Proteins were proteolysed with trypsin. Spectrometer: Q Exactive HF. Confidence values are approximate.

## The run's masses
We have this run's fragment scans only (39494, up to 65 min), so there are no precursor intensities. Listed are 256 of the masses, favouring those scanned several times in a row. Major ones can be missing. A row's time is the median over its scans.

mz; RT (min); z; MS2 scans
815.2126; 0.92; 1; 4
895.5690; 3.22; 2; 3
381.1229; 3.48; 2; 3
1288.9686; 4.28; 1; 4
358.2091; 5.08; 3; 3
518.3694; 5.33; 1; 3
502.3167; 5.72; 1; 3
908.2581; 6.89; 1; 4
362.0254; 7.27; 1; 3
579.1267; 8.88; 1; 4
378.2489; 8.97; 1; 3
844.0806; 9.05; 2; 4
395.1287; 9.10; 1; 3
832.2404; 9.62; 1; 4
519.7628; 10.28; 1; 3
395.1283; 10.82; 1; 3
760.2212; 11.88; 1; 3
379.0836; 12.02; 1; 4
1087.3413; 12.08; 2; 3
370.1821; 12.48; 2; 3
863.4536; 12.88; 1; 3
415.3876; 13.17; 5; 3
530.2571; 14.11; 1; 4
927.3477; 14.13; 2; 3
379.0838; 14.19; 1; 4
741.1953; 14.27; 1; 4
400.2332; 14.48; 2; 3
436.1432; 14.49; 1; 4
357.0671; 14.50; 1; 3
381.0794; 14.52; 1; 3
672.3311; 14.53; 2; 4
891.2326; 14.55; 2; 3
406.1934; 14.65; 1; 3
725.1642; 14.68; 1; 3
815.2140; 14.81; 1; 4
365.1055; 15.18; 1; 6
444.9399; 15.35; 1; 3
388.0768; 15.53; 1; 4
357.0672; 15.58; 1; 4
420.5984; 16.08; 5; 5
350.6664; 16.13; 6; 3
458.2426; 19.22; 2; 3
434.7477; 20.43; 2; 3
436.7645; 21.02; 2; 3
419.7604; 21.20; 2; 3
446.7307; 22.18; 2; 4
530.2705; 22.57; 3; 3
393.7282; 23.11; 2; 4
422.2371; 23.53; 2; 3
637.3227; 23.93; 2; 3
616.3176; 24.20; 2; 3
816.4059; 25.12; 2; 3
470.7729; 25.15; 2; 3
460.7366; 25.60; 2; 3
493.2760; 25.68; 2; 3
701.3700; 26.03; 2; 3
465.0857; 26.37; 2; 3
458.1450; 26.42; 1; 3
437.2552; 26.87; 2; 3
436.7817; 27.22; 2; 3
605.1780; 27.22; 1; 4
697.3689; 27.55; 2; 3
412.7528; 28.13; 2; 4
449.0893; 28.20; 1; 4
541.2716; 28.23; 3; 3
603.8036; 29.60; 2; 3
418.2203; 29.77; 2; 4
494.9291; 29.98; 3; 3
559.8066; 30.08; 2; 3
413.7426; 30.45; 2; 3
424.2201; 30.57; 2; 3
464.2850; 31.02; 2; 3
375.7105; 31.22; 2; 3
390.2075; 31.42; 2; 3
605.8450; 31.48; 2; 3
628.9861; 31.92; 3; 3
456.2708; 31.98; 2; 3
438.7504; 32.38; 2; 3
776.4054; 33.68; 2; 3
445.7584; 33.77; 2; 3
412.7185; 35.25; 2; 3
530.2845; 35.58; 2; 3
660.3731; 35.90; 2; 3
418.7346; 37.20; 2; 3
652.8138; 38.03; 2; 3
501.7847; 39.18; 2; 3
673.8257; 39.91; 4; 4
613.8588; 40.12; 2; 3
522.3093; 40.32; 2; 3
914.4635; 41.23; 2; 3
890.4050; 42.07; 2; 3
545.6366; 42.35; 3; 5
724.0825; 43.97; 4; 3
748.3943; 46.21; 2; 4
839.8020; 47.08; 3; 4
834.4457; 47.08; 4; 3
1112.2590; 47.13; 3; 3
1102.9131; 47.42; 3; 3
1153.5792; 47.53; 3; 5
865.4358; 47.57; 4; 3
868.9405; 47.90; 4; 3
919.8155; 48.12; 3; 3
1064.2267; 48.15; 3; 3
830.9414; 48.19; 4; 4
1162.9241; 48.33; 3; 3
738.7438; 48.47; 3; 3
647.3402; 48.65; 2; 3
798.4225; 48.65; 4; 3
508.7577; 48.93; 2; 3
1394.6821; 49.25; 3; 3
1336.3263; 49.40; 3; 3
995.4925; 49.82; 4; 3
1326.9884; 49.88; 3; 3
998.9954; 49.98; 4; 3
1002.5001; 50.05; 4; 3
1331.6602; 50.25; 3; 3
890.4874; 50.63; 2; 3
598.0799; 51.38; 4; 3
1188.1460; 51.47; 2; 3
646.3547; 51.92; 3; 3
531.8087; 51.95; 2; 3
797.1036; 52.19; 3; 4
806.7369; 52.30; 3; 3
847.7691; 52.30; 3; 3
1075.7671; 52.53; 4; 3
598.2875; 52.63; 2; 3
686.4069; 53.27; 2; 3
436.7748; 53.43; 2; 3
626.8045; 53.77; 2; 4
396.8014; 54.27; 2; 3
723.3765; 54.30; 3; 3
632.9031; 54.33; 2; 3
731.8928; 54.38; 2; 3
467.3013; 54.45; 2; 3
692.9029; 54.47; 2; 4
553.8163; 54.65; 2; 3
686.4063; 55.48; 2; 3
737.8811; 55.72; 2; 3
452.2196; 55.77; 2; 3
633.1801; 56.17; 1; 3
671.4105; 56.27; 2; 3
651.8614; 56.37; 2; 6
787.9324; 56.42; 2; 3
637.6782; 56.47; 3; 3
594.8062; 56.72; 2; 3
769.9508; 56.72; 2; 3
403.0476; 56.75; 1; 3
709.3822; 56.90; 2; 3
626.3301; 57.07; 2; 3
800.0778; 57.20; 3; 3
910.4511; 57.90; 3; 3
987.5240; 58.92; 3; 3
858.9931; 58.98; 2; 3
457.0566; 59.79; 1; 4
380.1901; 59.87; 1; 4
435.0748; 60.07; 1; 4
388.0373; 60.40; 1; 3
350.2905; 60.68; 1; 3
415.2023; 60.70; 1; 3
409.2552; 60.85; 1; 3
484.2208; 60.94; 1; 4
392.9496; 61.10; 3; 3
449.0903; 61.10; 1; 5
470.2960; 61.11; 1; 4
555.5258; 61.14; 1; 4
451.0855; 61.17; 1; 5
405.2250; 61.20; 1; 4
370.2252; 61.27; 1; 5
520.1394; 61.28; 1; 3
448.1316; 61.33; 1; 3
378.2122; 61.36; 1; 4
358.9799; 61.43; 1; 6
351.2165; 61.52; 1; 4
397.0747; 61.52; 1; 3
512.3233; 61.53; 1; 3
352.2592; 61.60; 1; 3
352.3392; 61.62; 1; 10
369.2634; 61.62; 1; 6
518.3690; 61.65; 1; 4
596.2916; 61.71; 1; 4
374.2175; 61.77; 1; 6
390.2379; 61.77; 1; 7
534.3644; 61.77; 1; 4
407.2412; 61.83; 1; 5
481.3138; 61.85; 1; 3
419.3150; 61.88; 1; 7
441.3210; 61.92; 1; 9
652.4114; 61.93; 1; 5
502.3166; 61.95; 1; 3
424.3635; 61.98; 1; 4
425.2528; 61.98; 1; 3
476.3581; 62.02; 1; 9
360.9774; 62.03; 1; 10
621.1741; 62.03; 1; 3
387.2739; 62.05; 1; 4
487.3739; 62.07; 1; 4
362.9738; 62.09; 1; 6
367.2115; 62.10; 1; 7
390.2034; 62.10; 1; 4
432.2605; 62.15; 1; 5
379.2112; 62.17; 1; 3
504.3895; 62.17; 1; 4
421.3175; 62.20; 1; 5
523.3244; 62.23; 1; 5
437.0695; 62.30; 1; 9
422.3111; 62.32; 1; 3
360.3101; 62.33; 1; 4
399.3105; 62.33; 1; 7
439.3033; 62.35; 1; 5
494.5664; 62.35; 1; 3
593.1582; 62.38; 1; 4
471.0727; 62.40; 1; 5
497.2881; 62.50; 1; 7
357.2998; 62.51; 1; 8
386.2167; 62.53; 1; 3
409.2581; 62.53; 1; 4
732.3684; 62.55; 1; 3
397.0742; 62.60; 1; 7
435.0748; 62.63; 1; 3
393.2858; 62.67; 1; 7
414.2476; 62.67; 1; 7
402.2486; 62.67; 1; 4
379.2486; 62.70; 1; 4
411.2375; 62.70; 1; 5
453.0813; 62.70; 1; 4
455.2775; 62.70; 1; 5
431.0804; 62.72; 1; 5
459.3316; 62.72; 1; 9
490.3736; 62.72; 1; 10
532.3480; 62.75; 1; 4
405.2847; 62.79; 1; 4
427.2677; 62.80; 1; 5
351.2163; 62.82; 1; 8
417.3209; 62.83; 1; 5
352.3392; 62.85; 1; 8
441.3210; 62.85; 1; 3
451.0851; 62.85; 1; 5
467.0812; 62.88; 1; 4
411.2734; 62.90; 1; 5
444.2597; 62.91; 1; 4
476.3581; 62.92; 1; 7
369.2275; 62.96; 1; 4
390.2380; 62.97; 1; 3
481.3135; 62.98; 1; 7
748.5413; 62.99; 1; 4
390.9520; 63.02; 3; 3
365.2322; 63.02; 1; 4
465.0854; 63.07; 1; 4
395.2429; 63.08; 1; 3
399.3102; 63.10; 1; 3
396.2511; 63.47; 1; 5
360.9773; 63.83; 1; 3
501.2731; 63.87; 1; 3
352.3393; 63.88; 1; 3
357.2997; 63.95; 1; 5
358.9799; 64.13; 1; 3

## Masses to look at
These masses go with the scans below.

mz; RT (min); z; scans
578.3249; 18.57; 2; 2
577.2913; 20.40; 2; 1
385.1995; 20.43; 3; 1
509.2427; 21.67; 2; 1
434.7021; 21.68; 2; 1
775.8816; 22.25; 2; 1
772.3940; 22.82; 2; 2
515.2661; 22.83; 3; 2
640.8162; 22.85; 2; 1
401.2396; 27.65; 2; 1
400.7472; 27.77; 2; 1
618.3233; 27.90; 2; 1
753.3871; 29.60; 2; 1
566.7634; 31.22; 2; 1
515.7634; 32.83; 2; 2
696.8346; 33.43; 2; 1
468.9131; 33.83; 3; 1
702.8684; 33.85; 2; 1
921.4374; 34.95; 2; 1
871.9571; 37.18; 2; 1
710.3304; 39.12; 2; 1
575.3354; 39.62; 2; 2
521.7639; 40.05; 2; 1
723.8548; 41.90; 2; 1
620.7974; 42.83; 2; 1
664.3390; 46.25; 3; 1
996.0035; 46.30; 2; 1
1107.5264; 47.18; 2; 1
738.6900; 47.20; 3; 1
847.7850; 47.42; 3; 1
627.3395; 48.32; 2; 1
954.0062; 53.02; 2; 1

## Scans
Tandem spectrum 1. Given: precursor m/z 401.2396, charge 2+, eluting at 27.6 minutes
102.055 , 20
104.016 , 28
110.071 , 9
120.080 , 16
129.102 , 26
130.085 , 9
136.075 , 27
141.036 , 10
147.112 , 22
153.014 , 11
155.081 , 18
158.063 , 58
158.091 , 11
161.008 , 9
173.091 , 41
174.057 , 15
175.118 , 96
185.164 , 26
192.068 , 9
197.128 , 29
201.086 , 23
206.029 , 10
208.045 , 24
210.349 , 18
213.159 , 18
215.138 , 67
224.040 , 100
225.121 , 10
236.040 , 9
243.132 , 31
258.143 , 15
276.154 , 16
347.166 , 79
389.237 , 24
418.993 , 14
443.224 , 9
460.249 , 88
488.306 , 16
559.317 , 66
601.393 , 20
Fragment annotation: 147.112 [y1], 276.154 [y2], 389.237 [y3], 488.306 [y4], 601.393 [y5], 201.086 [b2], 129.102 [y1-H2O], 130.085 [y1-NH3], 258.143 [y2-H2O], 173.091 [a2], 102.055 [imm(E)]
Peptide candidates:
#1 AELVLEK (very likely)

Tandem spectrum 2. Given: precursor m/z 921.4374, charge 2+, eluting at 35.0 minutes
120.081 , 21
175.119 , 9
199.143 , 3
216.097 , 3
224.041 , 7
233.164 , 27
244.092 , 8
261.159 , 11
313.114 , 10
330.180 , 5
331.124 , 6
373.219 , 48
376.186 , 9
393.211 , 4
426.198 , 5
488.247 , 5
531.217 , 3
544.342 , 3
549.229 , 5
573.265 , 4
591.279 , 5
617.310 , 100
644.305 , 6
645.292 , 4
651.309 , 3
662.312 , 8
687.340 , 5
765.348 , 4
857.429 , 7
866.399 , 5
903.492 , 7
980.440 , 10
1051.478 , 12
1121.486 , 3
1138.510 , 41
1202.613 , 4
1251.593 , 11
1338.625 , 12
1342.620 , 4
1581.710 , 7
Fragment annotation: 175.119 [y1], 373.219 [y3], 488.247 [y4], 651.309 [y5], 765.348 [y6], 866.399 [y7], 980.440 [y8], 1051.478 [y9], 1138.510 [y10], 1251.593 [y11], 1338.625 [y12], 1581.710 [y14], 261.159 [b2], 376.186 [b3], 591.279 [b5], 1121.486 [y10-NH3], 573.265 [b5-H2O], 687.340 [b6-NH3], 233.164 [a2], 216.097 [int QS], 244.092 [int DQ], 313.114 [int DQS-H2O], 331.124 [int DQS], 120.081 [imm(F)]
Peptide candidates:
#1 FIDQSISANTNYDPTR (near certain)

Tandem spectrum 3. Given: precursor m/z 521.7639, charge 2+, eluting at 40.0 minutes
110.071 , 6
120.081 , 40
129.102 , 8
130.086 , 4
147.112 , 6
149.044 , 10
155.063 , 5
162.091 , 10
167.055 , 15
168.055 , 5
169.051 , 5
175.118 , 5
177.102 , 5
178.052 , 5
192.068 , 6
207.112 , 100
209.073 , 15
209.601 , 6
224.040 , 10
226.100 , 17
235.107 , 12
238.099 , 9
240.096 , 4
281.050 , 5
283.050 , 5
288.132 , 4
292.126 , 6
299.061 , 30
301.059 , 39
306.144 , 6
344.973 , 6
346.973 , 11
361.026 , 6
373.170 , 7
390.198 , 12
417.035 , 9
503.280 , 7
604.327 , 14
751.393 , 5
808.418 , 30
Fragment annotation: 147.112 [y1], 390.198 [y3], 503.280 [y4], 604.327 [y5], 751.393 [y6], 808.418 [y7], 235.107 [b2], 292.126 [b3], 129.102 [y1-H2O], 130.086 [y1-NH3], 373.170 [y3-NH3], 207.112 [a2], 288.132 [int GFT-H2O], 306.144 [int GFT], 120.081 [imm(F)]
Peptide candidates:
#1 SFGFTLNEK (near certain)

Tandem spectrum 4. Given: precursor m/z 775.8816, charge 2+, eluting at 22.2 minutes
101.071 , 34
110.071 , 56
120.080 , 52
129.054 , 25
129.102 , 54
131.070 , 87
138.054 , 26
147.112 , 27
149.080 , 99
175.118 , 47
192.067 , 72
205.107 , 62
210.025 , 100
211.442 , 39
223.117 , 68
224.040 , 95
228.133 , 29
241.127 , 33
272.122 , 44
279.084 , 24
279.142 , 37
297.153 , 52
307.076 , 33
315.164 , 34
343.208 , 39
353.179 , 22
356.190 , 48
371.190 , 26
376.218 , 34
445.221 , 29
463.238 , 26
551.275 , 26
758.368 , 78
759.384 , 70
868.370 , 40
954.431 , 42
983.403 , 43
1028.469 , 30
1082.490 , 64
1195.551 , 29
Fragment annotation: 175.118 [y1], 343.208 [y3], 868.370 [y8], 983.403 [y9], 1082.490 [y10], 1195.551 [y11], 228.133 [b2], 356.190 [b3], 445.221 [b8-H2O++], 101.071 [imm(Q)], 110.071 [imm(H)]
Peptide candidates:
#1 LNQIVDSHEGDAPR (very likely)

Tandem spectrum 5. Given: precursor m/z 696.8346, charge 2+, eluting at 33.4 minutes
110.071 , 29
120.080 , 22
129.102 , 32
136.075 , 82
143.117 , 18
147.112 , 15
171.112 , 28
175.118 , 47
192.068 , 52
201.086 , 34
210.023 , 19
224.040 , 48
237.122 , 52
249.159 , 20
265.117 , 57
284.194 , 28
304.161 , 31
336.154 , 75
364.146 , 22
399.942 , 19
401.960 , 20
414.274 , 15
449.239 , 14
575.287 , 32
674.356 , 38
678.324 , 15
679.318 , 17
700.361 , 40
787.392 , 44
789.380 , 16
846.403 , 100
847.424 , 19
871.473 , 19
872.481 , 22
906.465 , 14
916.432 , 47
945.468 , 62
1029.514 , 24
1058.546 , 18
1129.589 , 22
Fragment annotation: 175.118 [y1], 304.161 [y2], 700.361 [y6], 787.392 [y7], 916.432 [y8], 1029.514 [y9], 201.086 [b2], 364.146 [b3], 336.154 [a3], 136.075 [imm(Y)]
Peptide candidates:
#1 AEYLESPAIDER (near certain)

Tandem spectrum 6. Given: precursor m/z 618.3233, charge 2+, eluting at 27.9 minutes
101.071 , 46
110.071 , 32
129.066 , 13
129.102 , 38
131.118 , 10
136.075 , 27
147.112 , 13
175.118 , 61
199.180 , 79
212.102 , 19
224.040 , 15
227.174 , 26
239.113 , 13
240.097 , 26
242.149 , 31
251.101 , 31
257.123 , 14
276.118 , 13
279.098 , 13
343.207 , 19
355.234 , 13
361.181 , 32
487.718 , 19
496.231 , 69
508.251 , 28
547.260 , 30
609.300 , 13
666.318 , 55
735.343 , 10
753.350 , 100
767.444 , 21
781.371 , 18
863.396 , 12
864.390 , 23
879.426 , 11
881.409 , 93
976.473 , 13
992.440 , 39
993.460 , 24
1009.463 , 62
Fragment annotation: 175.118 [y1], 361.181 [y3], 508.251 [y4], 609.300 [y5], 666.318 [y6], 753.350 [y7], 881.409 [y8], 1009.463 [y9], 227.174 [b2], 355.234 [b3], 735.343 [y7-H2O], 863.396 [y8-H2O], 864.390 [y8-NH3], 992.440 [y9-NH3], 496.231 [y9-H2O++], 199.180 [a2], 242.149 [int LQ], 257.123 [int QQ], 101.071 [imm(Q)]
Peptide candidates:
#1 LLQQSGTFGER (near certain)

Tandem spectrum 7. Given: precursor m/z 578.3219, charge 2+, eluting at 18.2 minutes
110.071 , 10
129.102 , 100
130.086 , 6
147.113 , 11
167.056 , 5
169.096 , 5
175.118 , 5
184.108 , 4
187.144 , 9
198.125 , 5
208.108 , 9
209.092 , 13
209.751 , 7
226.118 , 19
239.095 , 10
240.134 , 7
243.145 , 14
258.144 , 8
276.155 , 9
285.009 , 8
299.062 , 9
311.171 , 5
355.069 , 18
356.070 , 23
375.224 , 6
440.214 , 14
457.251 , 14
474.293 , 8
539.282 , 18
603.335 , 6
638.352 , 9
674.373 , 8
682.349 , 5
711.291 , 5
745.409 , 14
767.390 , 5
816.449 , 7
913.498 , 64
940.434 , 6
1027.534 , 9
Fragment annotation: 147.113 [y1], 276.155 [y2], 674.373 [y5], 638.352 [b5], 767.390 [b6], 129.102 [y1-H2O], 130.086 [y1-NH3], 258.144 [y2-H2O], 311.171 [b5-NH3++]
Peptide candidates:
#1 [Acetyl]-QLTPREIEK (very likely)

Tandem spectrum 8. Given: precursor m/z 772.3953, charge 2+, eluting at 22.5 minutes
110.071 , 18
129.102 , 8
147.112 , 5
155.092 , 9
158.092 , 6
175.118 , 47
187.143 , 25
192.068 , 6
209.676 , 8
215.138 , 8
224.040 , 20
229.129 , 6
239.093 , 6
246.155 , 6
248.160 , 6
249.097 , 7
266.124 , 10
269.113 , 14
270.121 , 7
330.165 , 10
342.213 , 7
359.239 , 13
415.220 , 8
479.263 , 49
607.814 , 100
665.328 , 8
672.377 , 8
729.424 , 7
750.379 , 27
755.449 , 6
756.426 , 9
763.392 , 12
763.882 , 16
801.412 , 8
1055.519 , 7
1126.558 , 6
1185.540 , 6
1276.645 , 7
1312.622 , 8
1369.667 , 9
Fragment annotation: 175.118 [y1], 246.155 [y2], 359.239 [y3], 672.377 [y6], 801.412 [y7], 479.263 [y8++], 607.814 [y11++], 665.328 [y12++], 215.138 [b2], 330.165 [b3], 1185.540 [b11], 1369.667 [b13], 158.092 [y1-NH3], 229.129 [y2-NH3], 342.213 [y3-NH3], 1055.519 [y9-NH3], 1126.558 [y10-NH3], 1312.622 [y12-NH3], 187.143 [a2], 763.392 [precursor-H2O++], 763.882 [precursor-NH3++]
Peptide candidates:
#1 TLDAADREQANLAR (near certain)

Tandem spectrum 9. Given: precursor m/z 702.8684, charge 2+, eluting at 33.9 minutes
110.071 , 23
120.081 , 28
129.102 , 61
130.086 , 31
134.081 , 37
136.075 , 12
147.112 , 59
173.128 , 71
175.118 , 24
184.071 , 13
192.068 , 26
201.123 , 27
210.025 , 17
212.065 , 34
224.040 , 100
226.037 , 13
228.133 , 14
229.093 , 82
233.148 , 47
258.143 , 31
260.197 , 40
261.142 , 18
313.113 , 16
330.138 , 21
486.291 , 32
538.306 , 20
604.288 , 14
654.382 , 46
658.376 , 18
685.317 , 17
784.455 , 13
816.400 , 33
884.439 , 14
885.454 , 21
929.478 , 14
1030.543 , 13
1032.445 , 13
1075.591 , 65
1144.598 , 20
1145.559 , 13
Fragment annotation: 147.112 [y1], 260.197 [y2], 784.455 [y6], 1075.591 [y9], 538.306 [y9++], 229.093 [b2], 330.138 [b3], 1032.445 [b9], 1145.559 [b10], 129.102 [y1-H2O], 130.086 [y1-NH3], 212.065 [b2-NH3], 313.113 [b3-NH3], 110.071 [imm(H)], 120.081 [imm(F)], 136.075 [imm(Y)]
Peptide candidates:
#1 NNTPGHYTFILK (near certain)

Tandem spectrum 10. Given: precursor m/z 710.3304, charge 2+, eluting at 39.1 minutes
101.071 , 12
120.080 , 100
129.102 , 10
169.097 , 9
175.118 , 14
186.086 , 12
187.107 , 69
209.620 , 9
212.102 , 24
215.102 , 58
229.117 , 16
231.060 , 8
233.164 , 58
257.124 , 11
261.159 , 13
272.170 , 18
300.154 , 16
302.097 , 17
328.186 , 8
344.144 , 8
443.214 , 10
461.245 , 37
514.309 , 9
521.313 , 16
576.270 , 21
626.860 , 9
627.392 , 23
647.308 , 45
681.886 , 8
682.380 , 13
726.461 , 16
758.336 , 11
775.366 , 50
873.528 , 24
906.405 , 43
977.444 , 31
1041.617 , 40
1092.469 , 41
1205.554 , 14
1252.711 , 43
Fragment annotation: 175.118 [y1], 461.245 [y4], 576.270 [y5], 647.308 [y6], 775.366 [y7], 906.405 [y8], 977.444 [y9], 1092.469 [y10], 1205.554 [y11], 215.102 [b2], 328.186 [b3], 443.214 [b4], 758.336 [y7-NH3], 187.107 [a2], 186.086 [int AN], 229.117 [int LD], 300.154 [int LDA], 101.071 [imm(Q)]
Peptide candidates:
#1 DVLDAMQADANTR (near certain)
Another precursor seems to contribute: FLDDAGQQPNPAFVLNKPR (3+, m/z 709.70): 261.159 [b2], 272.170 [y2], 514.309 [y4], 627.392 [y5], 726.461 [y6], 873.528 [y7], 1041.617 [y9], 1252.711 [y11]

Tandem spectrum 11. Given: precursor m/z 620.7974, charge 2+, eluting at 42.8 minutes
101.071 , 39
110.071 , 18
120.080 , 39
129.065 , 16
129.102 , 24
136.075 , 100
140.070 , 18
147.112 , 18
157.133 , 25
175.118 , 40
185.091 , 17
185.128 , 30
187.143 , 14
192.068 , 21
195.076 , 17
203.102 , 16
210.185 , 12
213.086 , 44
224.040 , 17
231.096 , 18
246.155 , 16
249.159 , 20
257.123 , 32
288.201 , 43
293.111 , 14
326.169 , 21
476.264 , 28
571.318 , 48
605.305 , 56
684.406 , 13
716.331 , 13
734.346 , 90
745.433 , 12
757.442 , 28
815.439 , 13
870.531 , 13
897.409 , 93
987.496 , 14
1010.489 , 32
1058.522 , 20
Fragment annotation: 175.118 [y1], 246.155 [y2], 476.264 [y4], 605.305 [y5], 734.346 [y6], 897.409 [y7], 1010.489 [y8], 231.096 [b2], 716.331 [y6-H2O], 213.086 [b2-H2O], 326.169 [b3-H2O], 203.102 [a2], 293.111 [int YE], 136.075 [imm(Y)]
Peptide candidates:
#1 ETLYEEMVAR (near certain)

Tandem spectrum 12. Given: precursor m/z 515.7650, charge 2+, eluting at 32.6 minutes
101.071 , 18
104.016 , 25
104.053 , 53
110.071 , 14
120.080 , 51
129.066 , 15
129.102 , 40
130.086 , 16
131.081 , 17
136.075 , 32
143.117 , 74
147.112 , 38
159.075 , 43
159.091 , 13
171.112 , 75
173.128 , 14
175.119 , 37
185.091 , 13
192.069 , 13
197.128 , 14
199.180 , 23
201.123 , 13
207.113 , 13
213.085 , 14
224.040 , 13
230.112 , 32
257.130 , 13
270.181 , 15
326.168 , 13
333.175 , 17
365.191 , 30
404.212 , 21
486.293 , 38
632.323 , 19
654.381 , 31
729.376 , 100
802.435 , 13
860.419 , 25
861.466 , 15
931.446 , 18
Fragment annotation: 147.112 [y1], 333.175 [y3], 404.212 [y4], 632.323 [y6], 729.376 [y7], 365.191 [y7++], 860.419 [y8], 931.446 [y9], 171.112 [b2], 129.102 [y1-H2O], 130.086 [y1-NH3], 143.117 [a2], 101.071 [int AG-CO], 129.066 [int AG], 185.091 [int PD-CO], 213.085 [int PD], 326.168 [int PDL], 104.053 [imm(M)]
Peptide candidates:
#1 VAMPDLAGEK (near certain)

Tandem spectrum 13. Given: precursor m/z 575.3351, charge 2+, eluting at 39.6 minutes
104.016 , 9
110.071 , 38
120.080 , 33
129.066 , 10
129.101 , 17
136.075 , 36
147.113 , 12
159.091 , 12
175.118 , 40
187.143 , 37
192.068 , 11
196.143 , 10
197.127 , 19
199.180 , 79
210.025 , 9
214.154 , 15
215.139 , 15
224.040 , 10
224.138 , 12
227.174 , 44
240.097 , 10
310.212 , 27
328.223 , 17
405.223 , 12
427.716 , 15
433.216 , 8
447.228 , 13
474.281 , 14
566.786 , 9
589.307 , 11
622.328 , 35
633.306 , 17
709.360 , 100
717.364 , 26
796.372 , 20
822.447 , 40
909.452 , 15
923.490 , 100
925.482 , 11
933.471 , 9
Fragment annotation: 175.118 [y1], 622.328 [y5], 709.360 [y6], 822.447 [y7], 923.490 [y8], 227.174 [b2], 328.223 [b3], 310.212 [b3-H2O], 199.180 [a2], 187.143 [int LT-CO], 197.127 [int LT-H2O], 215.139 [int LT], 136.075 [imm(Y)]
Peptide candidates:
#1 LLTLSGYQVR (near certain)

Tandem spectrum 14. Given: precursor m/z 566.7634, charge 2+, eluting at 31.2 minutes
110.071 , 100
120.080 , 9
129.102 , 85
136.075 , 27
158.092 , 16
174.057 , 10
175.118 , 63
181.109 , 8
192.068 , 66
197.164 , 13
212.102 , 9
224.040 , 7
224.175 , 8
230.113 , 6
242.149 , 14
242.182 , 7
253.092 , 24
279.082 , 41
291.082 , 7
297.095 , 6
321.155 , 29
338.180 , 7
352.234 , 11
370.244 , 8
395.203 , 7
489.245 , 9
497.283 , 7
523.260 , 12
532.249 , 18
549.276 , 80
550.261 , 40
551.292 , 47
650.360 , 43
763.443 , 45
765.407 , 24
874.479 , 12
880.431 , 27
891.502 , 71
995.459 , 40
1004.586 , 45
Fragment annotation: 175.118 [y1], 765.407 [y7], 880.431 [y8], 995.459 [y9], 253.092 [b2], 158.092 [y1-NH3], 110.071 [imm(H)], 120.080 [imm(F)]
Peptide candidates:
#1 HDDGAFMAIR (very likely)
Another precursor seems to contribute: KLQLVGVGYR (2+, m/z 566.85): 338.180 [y2], 370.244 [b3], 395.203 [y3], 551.292 [y5], 650.360 [y6], 763.443 [y7], 891.502 [y8], 1004.586 [y9]

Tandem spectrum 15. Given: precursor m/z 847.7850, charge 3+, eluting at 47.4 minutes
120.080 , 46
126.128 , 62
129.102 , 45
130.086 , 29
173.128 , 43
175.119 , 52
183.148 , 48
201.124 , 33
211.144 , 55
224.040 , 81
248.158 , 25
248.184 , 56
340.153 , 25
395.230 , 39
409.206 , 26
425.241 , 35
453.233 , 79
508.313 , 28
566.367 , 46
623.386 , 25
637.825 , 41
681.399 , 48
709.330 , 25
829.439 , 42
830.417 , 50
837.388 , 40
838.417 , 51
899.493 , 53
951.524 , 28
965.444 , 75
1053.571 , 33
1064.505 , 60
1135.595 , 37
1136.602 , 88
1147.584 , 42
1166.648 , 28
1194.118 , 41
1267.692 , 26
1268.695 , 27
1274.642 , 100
Fragment annotation: 175.119 [y1], 709.330 [y6], 837.388 [y7], 965.444 [y8], 1064.505 [y9], 1274.642 [y11], 637.825 [y11++], 623.386 [b6], 899.493 [b8], 1053.571 [b10], 1166.648 [b11], 1267.692 [b12], 120.080 [imm(F)], 1268.695 [b12 isotope]
Peptide candidates:
#1 KGNIPIFEPGLTPLVQQNYEAGR (very likely)

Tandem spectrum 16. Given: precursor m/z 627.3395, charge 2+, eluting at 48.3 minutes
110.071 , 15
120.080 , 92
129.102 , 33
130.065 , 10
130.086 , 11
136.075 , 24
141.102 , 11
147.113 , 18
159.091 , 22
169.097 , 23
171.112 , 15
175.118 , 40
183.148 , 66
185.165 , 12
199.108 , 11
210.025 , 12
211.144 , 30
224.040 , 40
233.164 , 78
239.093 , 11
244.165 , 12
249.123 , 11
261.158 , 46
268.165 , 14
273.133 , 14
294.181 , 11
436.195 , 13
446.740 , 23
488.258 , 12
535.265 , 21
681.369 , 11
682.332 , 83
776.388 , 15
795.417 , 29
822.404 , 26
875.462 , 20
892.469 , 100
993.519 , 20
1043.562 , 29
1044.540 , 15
Fragment annotation: 175.118 [y1], 436.195 [y3], 535.265 [y4], 682.332 [y5], 795.417 [y6], 892.469 [y7], 446.740 [y7++], 993.519 [y8], 261.158 [b2], 488.258 [y8-H2O++], 233.164 [a2], 171.112 [int TP-CO], 183.148 [int PI-CO], 199.108 [int TP], 211.144 [int PI], 249.123 [int FT], 120.080 [imm(F)]
Peptide candidates:
#1 LFTPIFVC[+71.0371]SR (very likely)

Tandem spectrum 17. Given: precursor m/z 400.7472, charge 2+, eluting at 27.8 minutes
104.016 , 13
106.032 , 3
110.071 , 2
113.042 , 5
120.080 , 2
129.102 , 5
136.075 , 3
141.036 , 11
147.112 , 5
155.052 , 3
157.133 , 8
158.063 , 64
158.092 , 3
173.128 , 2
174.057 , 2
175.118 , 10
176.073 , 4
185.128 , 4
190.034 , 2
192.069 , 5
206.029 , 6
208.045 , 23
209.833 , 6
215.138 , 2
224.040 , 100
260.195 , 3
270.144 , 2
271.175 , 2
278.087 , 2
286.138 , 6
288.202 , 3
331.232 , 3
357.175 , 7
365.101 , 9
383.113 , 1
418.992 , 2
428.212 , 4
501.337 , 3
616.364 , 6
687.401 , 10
Fragment annotation: 147.112 [y1], 260.195 [y2], 331.232 [y3], 501.337 [y5], 616.364 [y6], 687.401 [y7], 185.128 [b2], 129.102 [y1-H2O], 157.133 [a2]
Peptide candidates:
#1 IADVAALK (very likely)

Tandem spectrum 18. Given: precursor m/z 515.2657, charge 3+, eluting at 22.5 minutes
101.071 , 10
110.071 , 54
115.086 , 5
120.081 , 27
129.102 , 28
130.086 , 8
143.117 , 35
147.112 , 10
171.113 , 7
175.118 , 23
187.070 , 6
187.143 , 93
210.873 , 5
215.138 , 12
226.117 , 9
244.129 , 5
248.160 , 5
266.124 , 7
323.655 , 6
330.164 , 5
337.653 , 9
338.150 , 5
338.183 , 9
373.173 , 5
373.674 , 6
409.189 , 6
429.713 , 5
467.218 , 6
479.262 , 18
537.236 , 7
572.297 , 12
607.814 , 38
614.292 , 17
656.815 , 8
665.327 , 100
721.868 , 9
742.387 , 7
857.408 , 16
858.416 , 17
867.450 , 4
The same neutral mass as scan 8, in a different charge state and at about the same time. The peaks in common include scan 8's b2, b3, y1, y8++, y11++ and y12++.
Fragment annotation: 175.118 [y1], 479.262 [y8++], 572.297 [y10++], 607.814 [y11++], 665.327 [y12++], 721.868 [y13++], 215.138 [b2], 330.164 [b3], 656.815 [y12-NH3++], 187.143 [a2], 187.070 [int DA], 101.071 [imm(Q)]
Peptide candidates:
#1 TLDAADREQANLAR (very likely)

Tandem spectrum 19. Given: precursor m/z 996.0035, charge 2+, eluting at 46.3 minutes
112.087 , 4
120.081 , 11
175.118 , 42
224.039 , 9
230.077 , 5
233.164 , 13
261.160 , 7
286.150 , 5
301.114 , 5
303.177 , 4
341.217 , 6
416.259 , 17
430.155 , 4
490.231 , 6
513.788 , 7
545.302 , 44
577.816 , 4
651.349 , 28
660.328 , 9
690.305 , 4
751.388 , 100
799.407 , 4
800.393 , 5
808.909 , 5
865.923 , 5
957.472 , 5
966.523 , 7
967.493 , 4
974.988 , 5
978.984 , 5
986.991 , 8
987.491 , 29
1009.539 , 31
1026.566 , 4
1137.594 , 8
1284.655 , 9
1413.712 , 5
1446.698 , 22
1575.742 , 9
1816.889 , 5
Fragment annotation: 175.118 [y1], 303.177 [y2], 416.259 [y3], 545.302 [y4], 660.328 [y5], 1026.566 [y8], 513.788 [y8++], 577.816 [y9++], 651.349 [y10++], 751.388 [y12++], 808.909 [y13++], 865.923 [y14++], 261.160 [b2], 490.231 [b4], 690.305 [b6], 1446.698 [b12], 1575.742 [b13], 1816.889 [b15], 286.150 [y2-NH3], 799.407 [y6-NH3], 1009.539 [y8-NH3], 1137.594 [y9-NH3], 1284.655 [y10-NH3], 1413.712 [y11-NH3], 800.393 [y13-NH3++], 233.164 [a2], 986.991 [precursor-H2O++], 987.491 [precursor-NH3++], 230.077 [int ND], 301.114 [int NDA], 430.155 [int NDAE], 112.087 [imm(R-NH3)], 120.081 [imm(F)]
Peptide candidates:
#1 LFNDAEFQPLRDELQR (near certain)

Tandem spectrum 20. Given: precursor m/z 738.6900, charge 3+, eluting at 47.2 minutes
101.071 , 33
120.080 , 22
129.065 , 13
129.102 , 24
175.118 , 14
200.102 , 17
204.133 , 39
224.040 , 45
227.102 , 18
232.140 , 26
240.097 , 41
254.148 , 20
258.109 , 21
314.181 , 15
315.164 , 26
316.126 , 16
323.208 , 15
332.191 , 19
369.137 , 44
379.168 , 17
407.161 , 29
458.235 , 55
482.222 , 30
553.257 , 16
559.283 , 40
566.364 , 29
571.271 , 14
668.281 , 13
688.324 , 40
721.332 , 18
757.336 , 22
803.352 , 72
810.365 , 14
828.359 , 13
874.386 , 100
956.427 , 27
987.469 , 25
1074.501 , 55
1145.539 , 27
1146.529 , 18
Fragment annotation: 175.118 [y1], 232.140 [y2], 458.235 [y4], 559.283 [y5], 688.324 [y6], 803.352 [y7], 874.386 [y8], 987.469 [y9], 1074.501 [y10], 1145.539 [y11], 258.109 [b2], 571.271 [b5], 757.336 [b7], 956.427 [b9], 240.097 [b2-H2O], 369.137 [b3-H2O], 482.222 [b4-H2O], 553.257 [b5-H2O], 668.281 [b6-H2O], 810.365 [b8-H2O], 200.102 [int AQ], 227.102 [int PE], 101.071 [imm(Q)]
Peptide candidates:
#1 EQELADAAQLASLADETPEGR (near certain)

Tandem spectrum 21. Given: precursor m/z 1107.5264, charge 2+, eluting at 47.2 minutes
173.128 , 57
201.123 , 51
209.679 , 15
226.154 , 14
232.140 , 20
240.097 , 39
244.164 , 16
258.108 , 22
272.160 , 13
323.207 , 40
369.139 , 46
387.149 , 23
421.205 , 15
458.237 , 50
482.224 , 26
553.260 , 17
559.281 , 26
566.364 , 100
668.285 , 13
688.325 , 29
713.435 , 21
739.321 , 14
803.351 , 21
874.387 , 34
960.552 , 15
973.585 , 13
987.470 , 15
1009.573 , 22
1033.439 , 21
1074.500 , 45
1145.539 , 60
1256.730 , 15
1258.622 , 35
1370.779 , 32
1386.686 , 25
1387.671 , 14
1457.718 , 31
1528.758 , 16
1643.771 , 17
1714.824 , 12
Same neutral mass as scan 20, in a different charge state and at about the same time. The peaks in common include scan 20's y4, y5, y6, y7, y8, y9, y10 and y11.
Fragment annotation: 232.140 [y2], 458.237 [y4], 559.281 [y5], 688.325 [y6], 803.351 [y7], 874.387 [y8], 987.470 [y9], 1074.500 [y10], 1145.539 [y11], 1258.622 [y12], 1386.686 [y13], 1457.718 [y14], 1528.758 [y15], 1643.771 [y16], 1714.824 [y17], 258.108 [b2], 387.149 [b3], 240.097 [b2-H2O], 369.139 [b3-H2O], 482.224 [b4-H2O], 553.260 [b5-H2O], 668.285 [b6-H2O], 739.321 [b7-H2O], 173.128 [int SL-CO], 201.123 [int SL], 272.160 [int LAS]
Peptide candidates:
#1 EQELADAAQLASLADETPEGR (near certain)

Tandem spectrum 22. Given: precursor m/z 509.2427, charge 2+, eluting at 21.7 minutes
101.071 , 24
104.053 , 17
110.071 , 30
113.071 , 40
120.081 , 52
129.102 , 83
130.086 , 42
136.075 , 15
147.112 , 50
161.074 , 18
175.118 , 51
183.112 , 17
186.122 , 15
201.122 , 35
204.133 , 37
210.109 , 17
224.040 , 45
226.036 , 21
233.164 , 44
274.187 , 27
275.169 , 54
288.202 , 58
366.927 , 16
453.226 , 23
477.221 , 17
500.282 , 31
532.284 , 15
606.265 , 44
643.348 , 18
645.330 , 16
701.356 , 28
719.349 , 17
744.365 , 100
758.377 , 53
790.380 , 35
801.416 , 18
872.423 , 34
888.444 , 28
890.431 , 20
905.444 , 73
Fragment annotation: 175.118 [y1], 288.202 [y2], 500.282 [y4], 701.356 [y6], 161.074 [a2], 101.071 [imm(Q)], 104.053 [imm(M)]
Peptide candidates:
#1 GMQNSPDLR (very likely)
Another precursor seems to contribute: LFDRPDAGK (2+, m/z 509.77): 147.112 [y1], 204.133 [y2], 275.169 [y3], 532.284 [b4], 643.348 [y6], 744.365 [b6], 758.377 [y7], 872.423 [b8], 905.444 [y8]

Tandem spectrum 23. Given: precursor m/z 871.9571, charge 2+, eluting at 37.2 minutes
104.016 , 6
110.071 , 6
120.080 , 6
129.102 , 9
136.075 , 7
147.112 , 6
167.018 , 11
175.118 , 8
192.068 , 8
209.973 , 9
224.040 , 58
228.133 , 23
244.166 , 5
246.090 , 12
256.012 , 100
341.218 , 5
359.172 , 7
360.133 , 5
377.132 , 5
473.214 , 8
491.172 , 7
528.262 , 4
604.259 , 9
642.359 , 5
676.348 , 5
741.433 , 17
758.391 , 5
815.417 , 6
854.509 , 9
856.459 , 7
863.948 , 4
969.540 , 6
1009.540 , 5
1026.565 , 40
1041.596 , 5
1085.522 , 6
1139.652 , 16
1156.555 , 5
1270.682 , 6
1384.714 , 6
Fragment annotation: 147.112 [y1], 741.433 [y6], 856.459 [y7], 969.540 [y8], 1026.565 [y9], 1139.652 [y10], 1270.682 [y11], 1384.714 [y12], 758.391 [y13++], 815.417 [y14++], 228.133 [b2], 359.172 [b3], 473.214 [b4], 604.259 [b5], 129.102 [y1-H2O], 1009.540 [y9-NH3], 360.133 [int NMN], 377.132 [int MNM], 491.172 [int NMNM]
Peptide candidates:
#1 INMNMIGLDNRPQVK (near certain)

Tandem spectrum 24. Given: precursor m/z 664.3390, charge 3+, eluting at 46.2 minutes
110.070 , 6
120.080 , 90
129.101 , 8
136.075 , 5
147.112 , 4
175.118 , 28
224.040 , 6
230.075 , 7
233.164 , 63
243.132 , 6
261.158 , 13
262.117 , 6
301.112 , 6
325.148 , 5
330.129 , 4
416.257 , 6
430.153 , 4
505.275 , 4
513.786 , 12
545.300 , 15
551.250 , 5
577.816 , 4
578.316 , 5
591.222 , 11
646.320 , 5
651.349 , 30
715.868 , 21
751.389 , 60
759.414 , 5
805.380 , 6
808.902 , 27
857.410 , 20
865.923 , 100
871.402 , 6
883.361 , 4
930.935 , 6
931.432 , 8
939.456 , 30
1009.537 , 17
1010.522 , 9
The same neutral mass as scan 19, in a different charge state and at about the same time. Shared peaks include scan 19's y3, y4, y8++, y9++, y10++, y12++, y13++ and y14++.
Fragment annotation: 175.118 [y1], 416.257 [y3], 545.300 [y4], 513.786 [y8++], 577.816 [y9++], 651.349 [y10++], 715.868 [y11++], 751.389 [y12++], 808.902 [y13++], 865.923 [y14++], 939.456 [y15++], 261.158 [b2], 1009.537 [y8-NH3], 505.275 [y8-NH3++], 857.410 [y14-NH3++], 930.935 [y15-NH3++], 233.164 [a2], 230.075 [int ND], 243.132 [int EL], 262.117 [int FN], 301.112 [int NDA], 430.153 [int NDAE], 120.080 [imm(F)], 578.316 [y9++ isotope], 931.432 [y15-NH3++ isotope]
Peptide candidates:
#1 LFNDAEFQPLRDELQR (near certain)

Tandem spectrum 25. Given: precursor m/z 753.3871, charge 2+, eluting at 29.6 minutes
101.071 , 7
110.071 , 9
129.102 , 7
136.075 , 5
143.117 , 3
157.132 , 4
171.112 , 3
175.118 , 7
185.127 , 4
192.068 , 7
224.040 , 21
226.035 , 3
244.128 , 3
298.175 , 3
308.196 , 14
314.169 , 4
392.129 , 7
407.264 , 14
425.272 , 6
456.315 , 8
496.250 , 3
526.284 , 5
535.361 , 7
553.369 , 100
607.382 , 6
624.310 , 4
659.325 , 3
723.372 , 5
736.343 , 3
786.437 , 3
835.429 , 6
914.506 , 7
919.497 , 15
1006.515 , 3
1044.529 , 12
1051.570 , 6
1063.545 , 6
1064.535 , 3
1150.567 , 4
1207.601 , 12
Fragment annotation: 175.118 [y1], 496.250 [y4], 624.310 [y5], 723.372 [y6], 919.497 [y8], 1006.515 [y9], 1063.545 [y10], 1150.567 [y11], 1207.601 [y12], 171.112 [b2], 659.325 [y13-H2O++], 143.117 [a2], 101.071 [imm(Q)]
Peptide candidates:
#1 VAQGSGSPVVQSFSR (near certain)

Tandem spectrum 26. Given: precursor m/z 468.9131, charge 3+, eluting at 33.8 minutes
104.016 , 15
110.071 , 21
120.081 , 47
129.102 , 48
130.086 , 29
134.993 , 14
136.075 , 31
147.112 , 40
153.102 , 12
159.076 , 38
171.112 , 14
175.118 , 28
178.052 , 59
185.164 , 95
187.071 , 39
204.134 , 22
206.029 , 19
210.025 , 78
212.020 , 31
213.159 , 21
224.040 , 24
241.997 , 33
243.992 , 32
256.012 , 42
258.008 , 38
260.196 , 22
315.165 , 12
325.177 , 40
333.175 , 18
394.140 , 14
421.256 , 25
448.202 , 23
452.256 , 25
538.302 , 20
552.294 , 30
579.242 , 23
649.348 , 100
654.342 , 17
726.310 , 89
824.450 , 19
Same neutral mass as scan 9, at another charge and at about the same time. Shared peaks include scan 9's y1, y2 and y9++.
Fragment annotation: 147.112 [y1], 260.196 [y2], 538.302 [y9++], 129.102 [y1-H2O], 130.086 [y1-NH3], 452.256 [y7-H2O++], 110.071 [imm(H)], 120.081 [imm(F)], 136.075 [imm(Y)]
Peptide candidates:
#1 NNTPGHYTFILK (very likely)
Another precursor seems to contribute: VIFMDEGK (2+, m/z 469.74): 204.134 [y2], 213.159 [b2], 333.175 [y3], 448.202 [y4], 579.242 [y5], 726.310 [y6]

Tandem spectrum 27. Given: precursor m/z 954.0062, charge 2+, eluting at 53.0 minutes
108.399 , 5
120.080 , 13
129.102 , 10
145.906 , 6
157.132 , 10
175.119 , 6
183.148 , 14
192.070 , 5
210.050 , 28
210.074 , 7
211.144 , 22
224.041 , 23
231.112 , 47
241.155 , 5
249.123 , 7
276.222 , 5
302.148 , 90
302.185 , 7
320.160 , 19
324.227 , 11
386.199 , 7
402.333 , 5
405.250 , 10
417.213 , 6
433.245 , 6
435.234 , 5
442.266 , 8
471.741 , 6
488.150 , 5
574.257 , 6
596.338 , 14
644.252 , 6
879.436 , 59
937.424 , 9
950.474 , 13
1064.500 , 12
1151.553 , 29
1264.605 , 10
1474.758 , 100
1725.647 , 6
Fragment annotation: 175.119 [y1], 435.234 [y3], 879.436 [y7], 950.474 [y8], 1151.553 [y10], 1474.758 [y13], 249.123 [b2], 320.160 [b3], 433.245 [b4], 231.112 [b2-H2O], 302.148 [b3-H2O], 405.250 [a4], 183.148 [int IP-CO], 211.144 [int IP], 324.227 [int IPL], 596.338 [int PLLSNA], 120.080 [imm(F)]
Peptide candidates:
#1 FTAIPLLSNAPPYSPYR (near certain)

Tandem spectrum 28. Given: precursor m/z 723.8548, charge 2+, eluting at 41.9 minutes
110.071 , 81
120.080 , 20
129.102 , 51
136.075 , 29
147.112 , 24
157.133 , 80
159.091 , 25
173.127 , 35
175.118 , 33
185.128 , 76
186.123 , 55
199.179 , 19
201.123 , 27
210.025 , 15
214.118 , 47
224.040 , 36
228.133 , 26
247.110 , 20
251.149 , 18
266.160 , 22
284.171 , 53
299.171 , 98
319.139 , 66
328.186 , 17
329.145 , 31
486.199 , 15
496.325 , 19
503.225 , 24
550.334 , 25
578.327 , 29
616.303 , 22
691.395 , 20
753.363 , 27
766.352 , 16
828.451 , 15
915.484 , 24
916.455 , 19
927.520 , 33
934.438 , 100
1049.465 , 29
Fragment annotation: 319.139 [y2], 766.352 [y6], 934.438 [y8], 1049.465 [y9], 185.128 [b2], 299.171 [b3], 157.133 [a2], 186.123 [int NV-CO], 214.118 [int NV], 228.133 [int LN], 251.149 [int IH], 329.145 [int NVD], 503.225 [int PAGNY], 616.303 [int PAGNYI], 110.071 [imm(H)], 136.075 [imm(Y)]
Peptide candidates:
#1 ALNVDPAGNYIHY (near certain)

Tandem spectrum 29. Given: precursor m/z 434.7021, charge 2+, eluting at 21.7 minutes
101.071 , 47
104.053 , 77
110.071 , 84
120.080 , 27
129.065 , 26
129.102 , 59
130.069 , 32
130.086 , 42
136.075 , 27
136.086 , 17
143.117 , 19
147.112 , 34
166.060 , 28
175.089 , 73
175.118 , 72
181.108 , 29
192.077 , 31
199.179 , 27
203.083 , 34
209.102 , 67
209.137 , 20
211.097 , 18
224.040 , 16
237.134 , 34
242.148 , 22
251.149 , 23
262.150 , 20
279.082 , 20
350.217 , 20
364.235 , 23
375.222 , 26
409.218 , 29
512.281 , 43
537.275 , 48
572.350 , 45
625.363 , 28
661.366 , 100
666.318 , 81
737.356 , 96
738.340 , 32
Fragment annotation: 175.118 [y1], 262.150 [y2], 409.218 [y3], 537.275 [y4], 666.318 [y5], 737.356 [y6], 203.083 [b2], 175.089 [a2], 101.071 [imm(Q)], 104.053 [imm(M)], 120.080 [imm(F)]
Peptide candidates:
#1 MAEQFSR (near certain)
Another precursor seems to contribute: GALLHVEK (2+, m/z 433.76): 129.065 [b2], 147.112 [y1], 242.148 [b3], 375.222 [y3], 512.281 [y4], 625.363 [y5]

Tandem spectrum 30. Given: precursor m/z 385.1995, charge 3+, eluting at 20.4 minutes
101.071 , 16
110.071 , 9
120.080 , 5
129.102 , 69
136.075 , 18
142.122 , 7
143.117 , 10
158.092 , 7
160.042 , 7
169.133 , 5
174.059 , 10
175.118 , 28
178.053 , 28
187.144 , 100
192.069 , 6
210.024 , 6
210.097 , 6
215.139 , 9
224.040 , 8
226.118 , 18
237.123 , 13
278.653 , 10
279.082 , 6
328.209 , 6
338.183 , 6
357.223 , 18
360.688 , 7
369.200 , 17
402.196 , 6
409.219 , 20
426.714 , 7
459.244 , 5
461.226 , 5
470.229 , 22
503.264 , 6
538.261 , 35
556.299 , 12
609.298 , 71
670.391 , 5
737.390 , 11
Fragment annotation: 175.118 [y1], 338.183 [y2], 409.219 [y3], 538.261 [y4], 609.298 [y5], 737.390 [y6], 369.200 [y6++], 426.714 [y7++], 470.229 [y8++], 215.139 [b2], 158.092 [y1-NH3], 360.688 [y6-NH3++], 461.226 [y8-H2O++], 187.144 [a2], 402.196 [int SDKA], 136.075 [imm(Y)]
Peptide candidates:
#1 TLSDKAEAYR (near certain)

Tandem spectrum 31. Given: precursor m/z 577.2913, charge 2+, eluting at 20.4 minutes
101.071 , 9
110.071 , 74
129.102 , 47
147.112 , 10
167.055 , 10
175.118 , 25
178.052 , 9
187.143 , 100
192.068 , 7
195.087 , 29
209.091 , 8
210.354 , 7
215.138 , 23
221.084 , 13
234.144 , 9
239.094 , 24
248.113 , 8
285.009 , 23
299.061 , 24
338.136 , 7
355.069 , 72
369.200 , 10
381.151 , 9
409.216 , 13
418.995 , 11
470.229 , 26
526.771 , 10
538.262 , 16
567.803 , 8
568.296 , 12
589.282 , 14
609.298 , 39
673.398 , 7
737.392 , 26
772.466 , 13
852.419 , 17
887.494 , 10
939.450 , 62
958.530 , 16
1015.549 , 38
Same neutral mass as scan 30, in a different charge state and at about the same time. The peaks in common include that scan's b2, y1, y3, y4, y5, y6, y6++ and y8++.
Fragment annotation: 175.118 [y1], 409.216 [y3], 538.262 [y4], 609.298 [y5], 737.392 [y6], 369.200 [y6++], 852.419 [y7], 939.450 [y8], 470.229 [y8++], 526.771 [y9++], 215.138 [b2], 187.143 [a2]
Peptide candidates:
#1 TLSDKAEAYR (very likely)

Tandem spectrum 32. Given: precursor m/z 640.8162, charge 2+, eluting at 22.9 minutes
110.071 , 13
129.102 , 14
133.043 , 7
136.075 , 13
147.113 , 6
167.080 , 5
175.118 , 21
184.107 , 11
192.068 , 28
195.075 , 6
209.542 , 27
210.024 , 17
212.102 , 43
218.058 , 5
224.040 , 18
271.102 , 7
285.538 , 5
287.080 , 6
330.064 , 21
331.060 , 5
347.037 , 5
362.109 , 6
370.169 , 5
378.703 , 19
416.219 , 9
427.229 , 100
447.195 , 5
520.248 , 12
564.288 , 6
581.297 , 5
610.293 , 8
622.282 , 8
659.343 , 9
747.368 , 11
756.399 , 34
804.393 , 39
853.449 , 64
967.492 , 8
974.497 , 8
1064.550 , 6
Fragment annotation: 175.118 [y1], 659.343 [y6], 756.399 [y7], 378.703 [y7++], 853.449 [y8], 427.229 [y8++], 967.492 [y9], 1064.550 [y10], 622.282 [b6], 184.107 [int PN-CO], 212.102 [int PN], 520.248 [int PNPPGG]
Peptide candidates:
#1 DTPNPPGGEIQR (near certain)

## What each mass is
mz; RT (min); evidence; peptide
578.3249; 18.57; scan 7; [Acetyl]-QLTPREIEK
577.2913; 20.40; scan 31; TLSDKAEAYR
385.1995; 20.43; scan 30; TLSDKAEAYR
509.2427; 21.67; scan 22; GMQNSPDLR
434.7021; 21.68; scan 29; MAEQFSR
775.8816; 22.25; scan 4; LNQIVDSHEGDAPR
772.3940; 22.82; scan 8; TLDAADREQANLAR
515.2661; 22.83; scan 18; TLDAADREQANLAR
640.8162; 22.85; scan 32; DTPNPPGGEIQR
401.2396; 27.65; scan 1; AELVLEK
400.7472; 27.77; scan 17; IADVAALK
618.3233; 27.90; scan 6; LLQQSGTFGER
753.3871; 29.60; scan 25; VAQGSGSPVVQSFSR
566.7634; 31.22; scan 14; HDDGAFMAIR
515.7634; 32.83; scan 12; VAMPDLAGEK
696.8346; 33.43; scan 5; AEYLESPAIDER
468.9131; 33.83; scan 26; NNTPGHYTFILK
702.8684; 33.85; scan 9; NNTPGHYTFILK
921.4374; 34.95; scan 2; FIDQSISANTNYDPTR
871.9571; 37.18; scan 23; INMNMIGLDNRPQVK
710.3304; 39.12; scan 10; DVLDAMQADANTR
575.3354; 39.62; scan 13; LLTLSGYQVR
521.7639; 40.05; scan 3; SFGFTLNEK
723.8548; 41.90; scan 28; ALNVDPAGNYIHY
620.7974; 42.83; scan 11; ETLYEEMVAR
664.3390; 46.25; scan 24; LFNDAEFQPLRDELQR
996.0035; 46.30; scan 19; LFNDAEFQPLRDELQR
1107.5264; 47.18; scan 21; EQELADAAQLASLADETPEGR
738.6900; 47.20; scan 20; EQELADAAQLASLADETPEGR
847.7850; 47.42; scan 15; KGNIPIFEPGLTPLVQQNYEAGR
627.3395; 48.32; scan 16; LFTPIFVC[+71.0371]SR
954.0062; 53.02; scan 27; FTAIPLLSNAPPYSPYR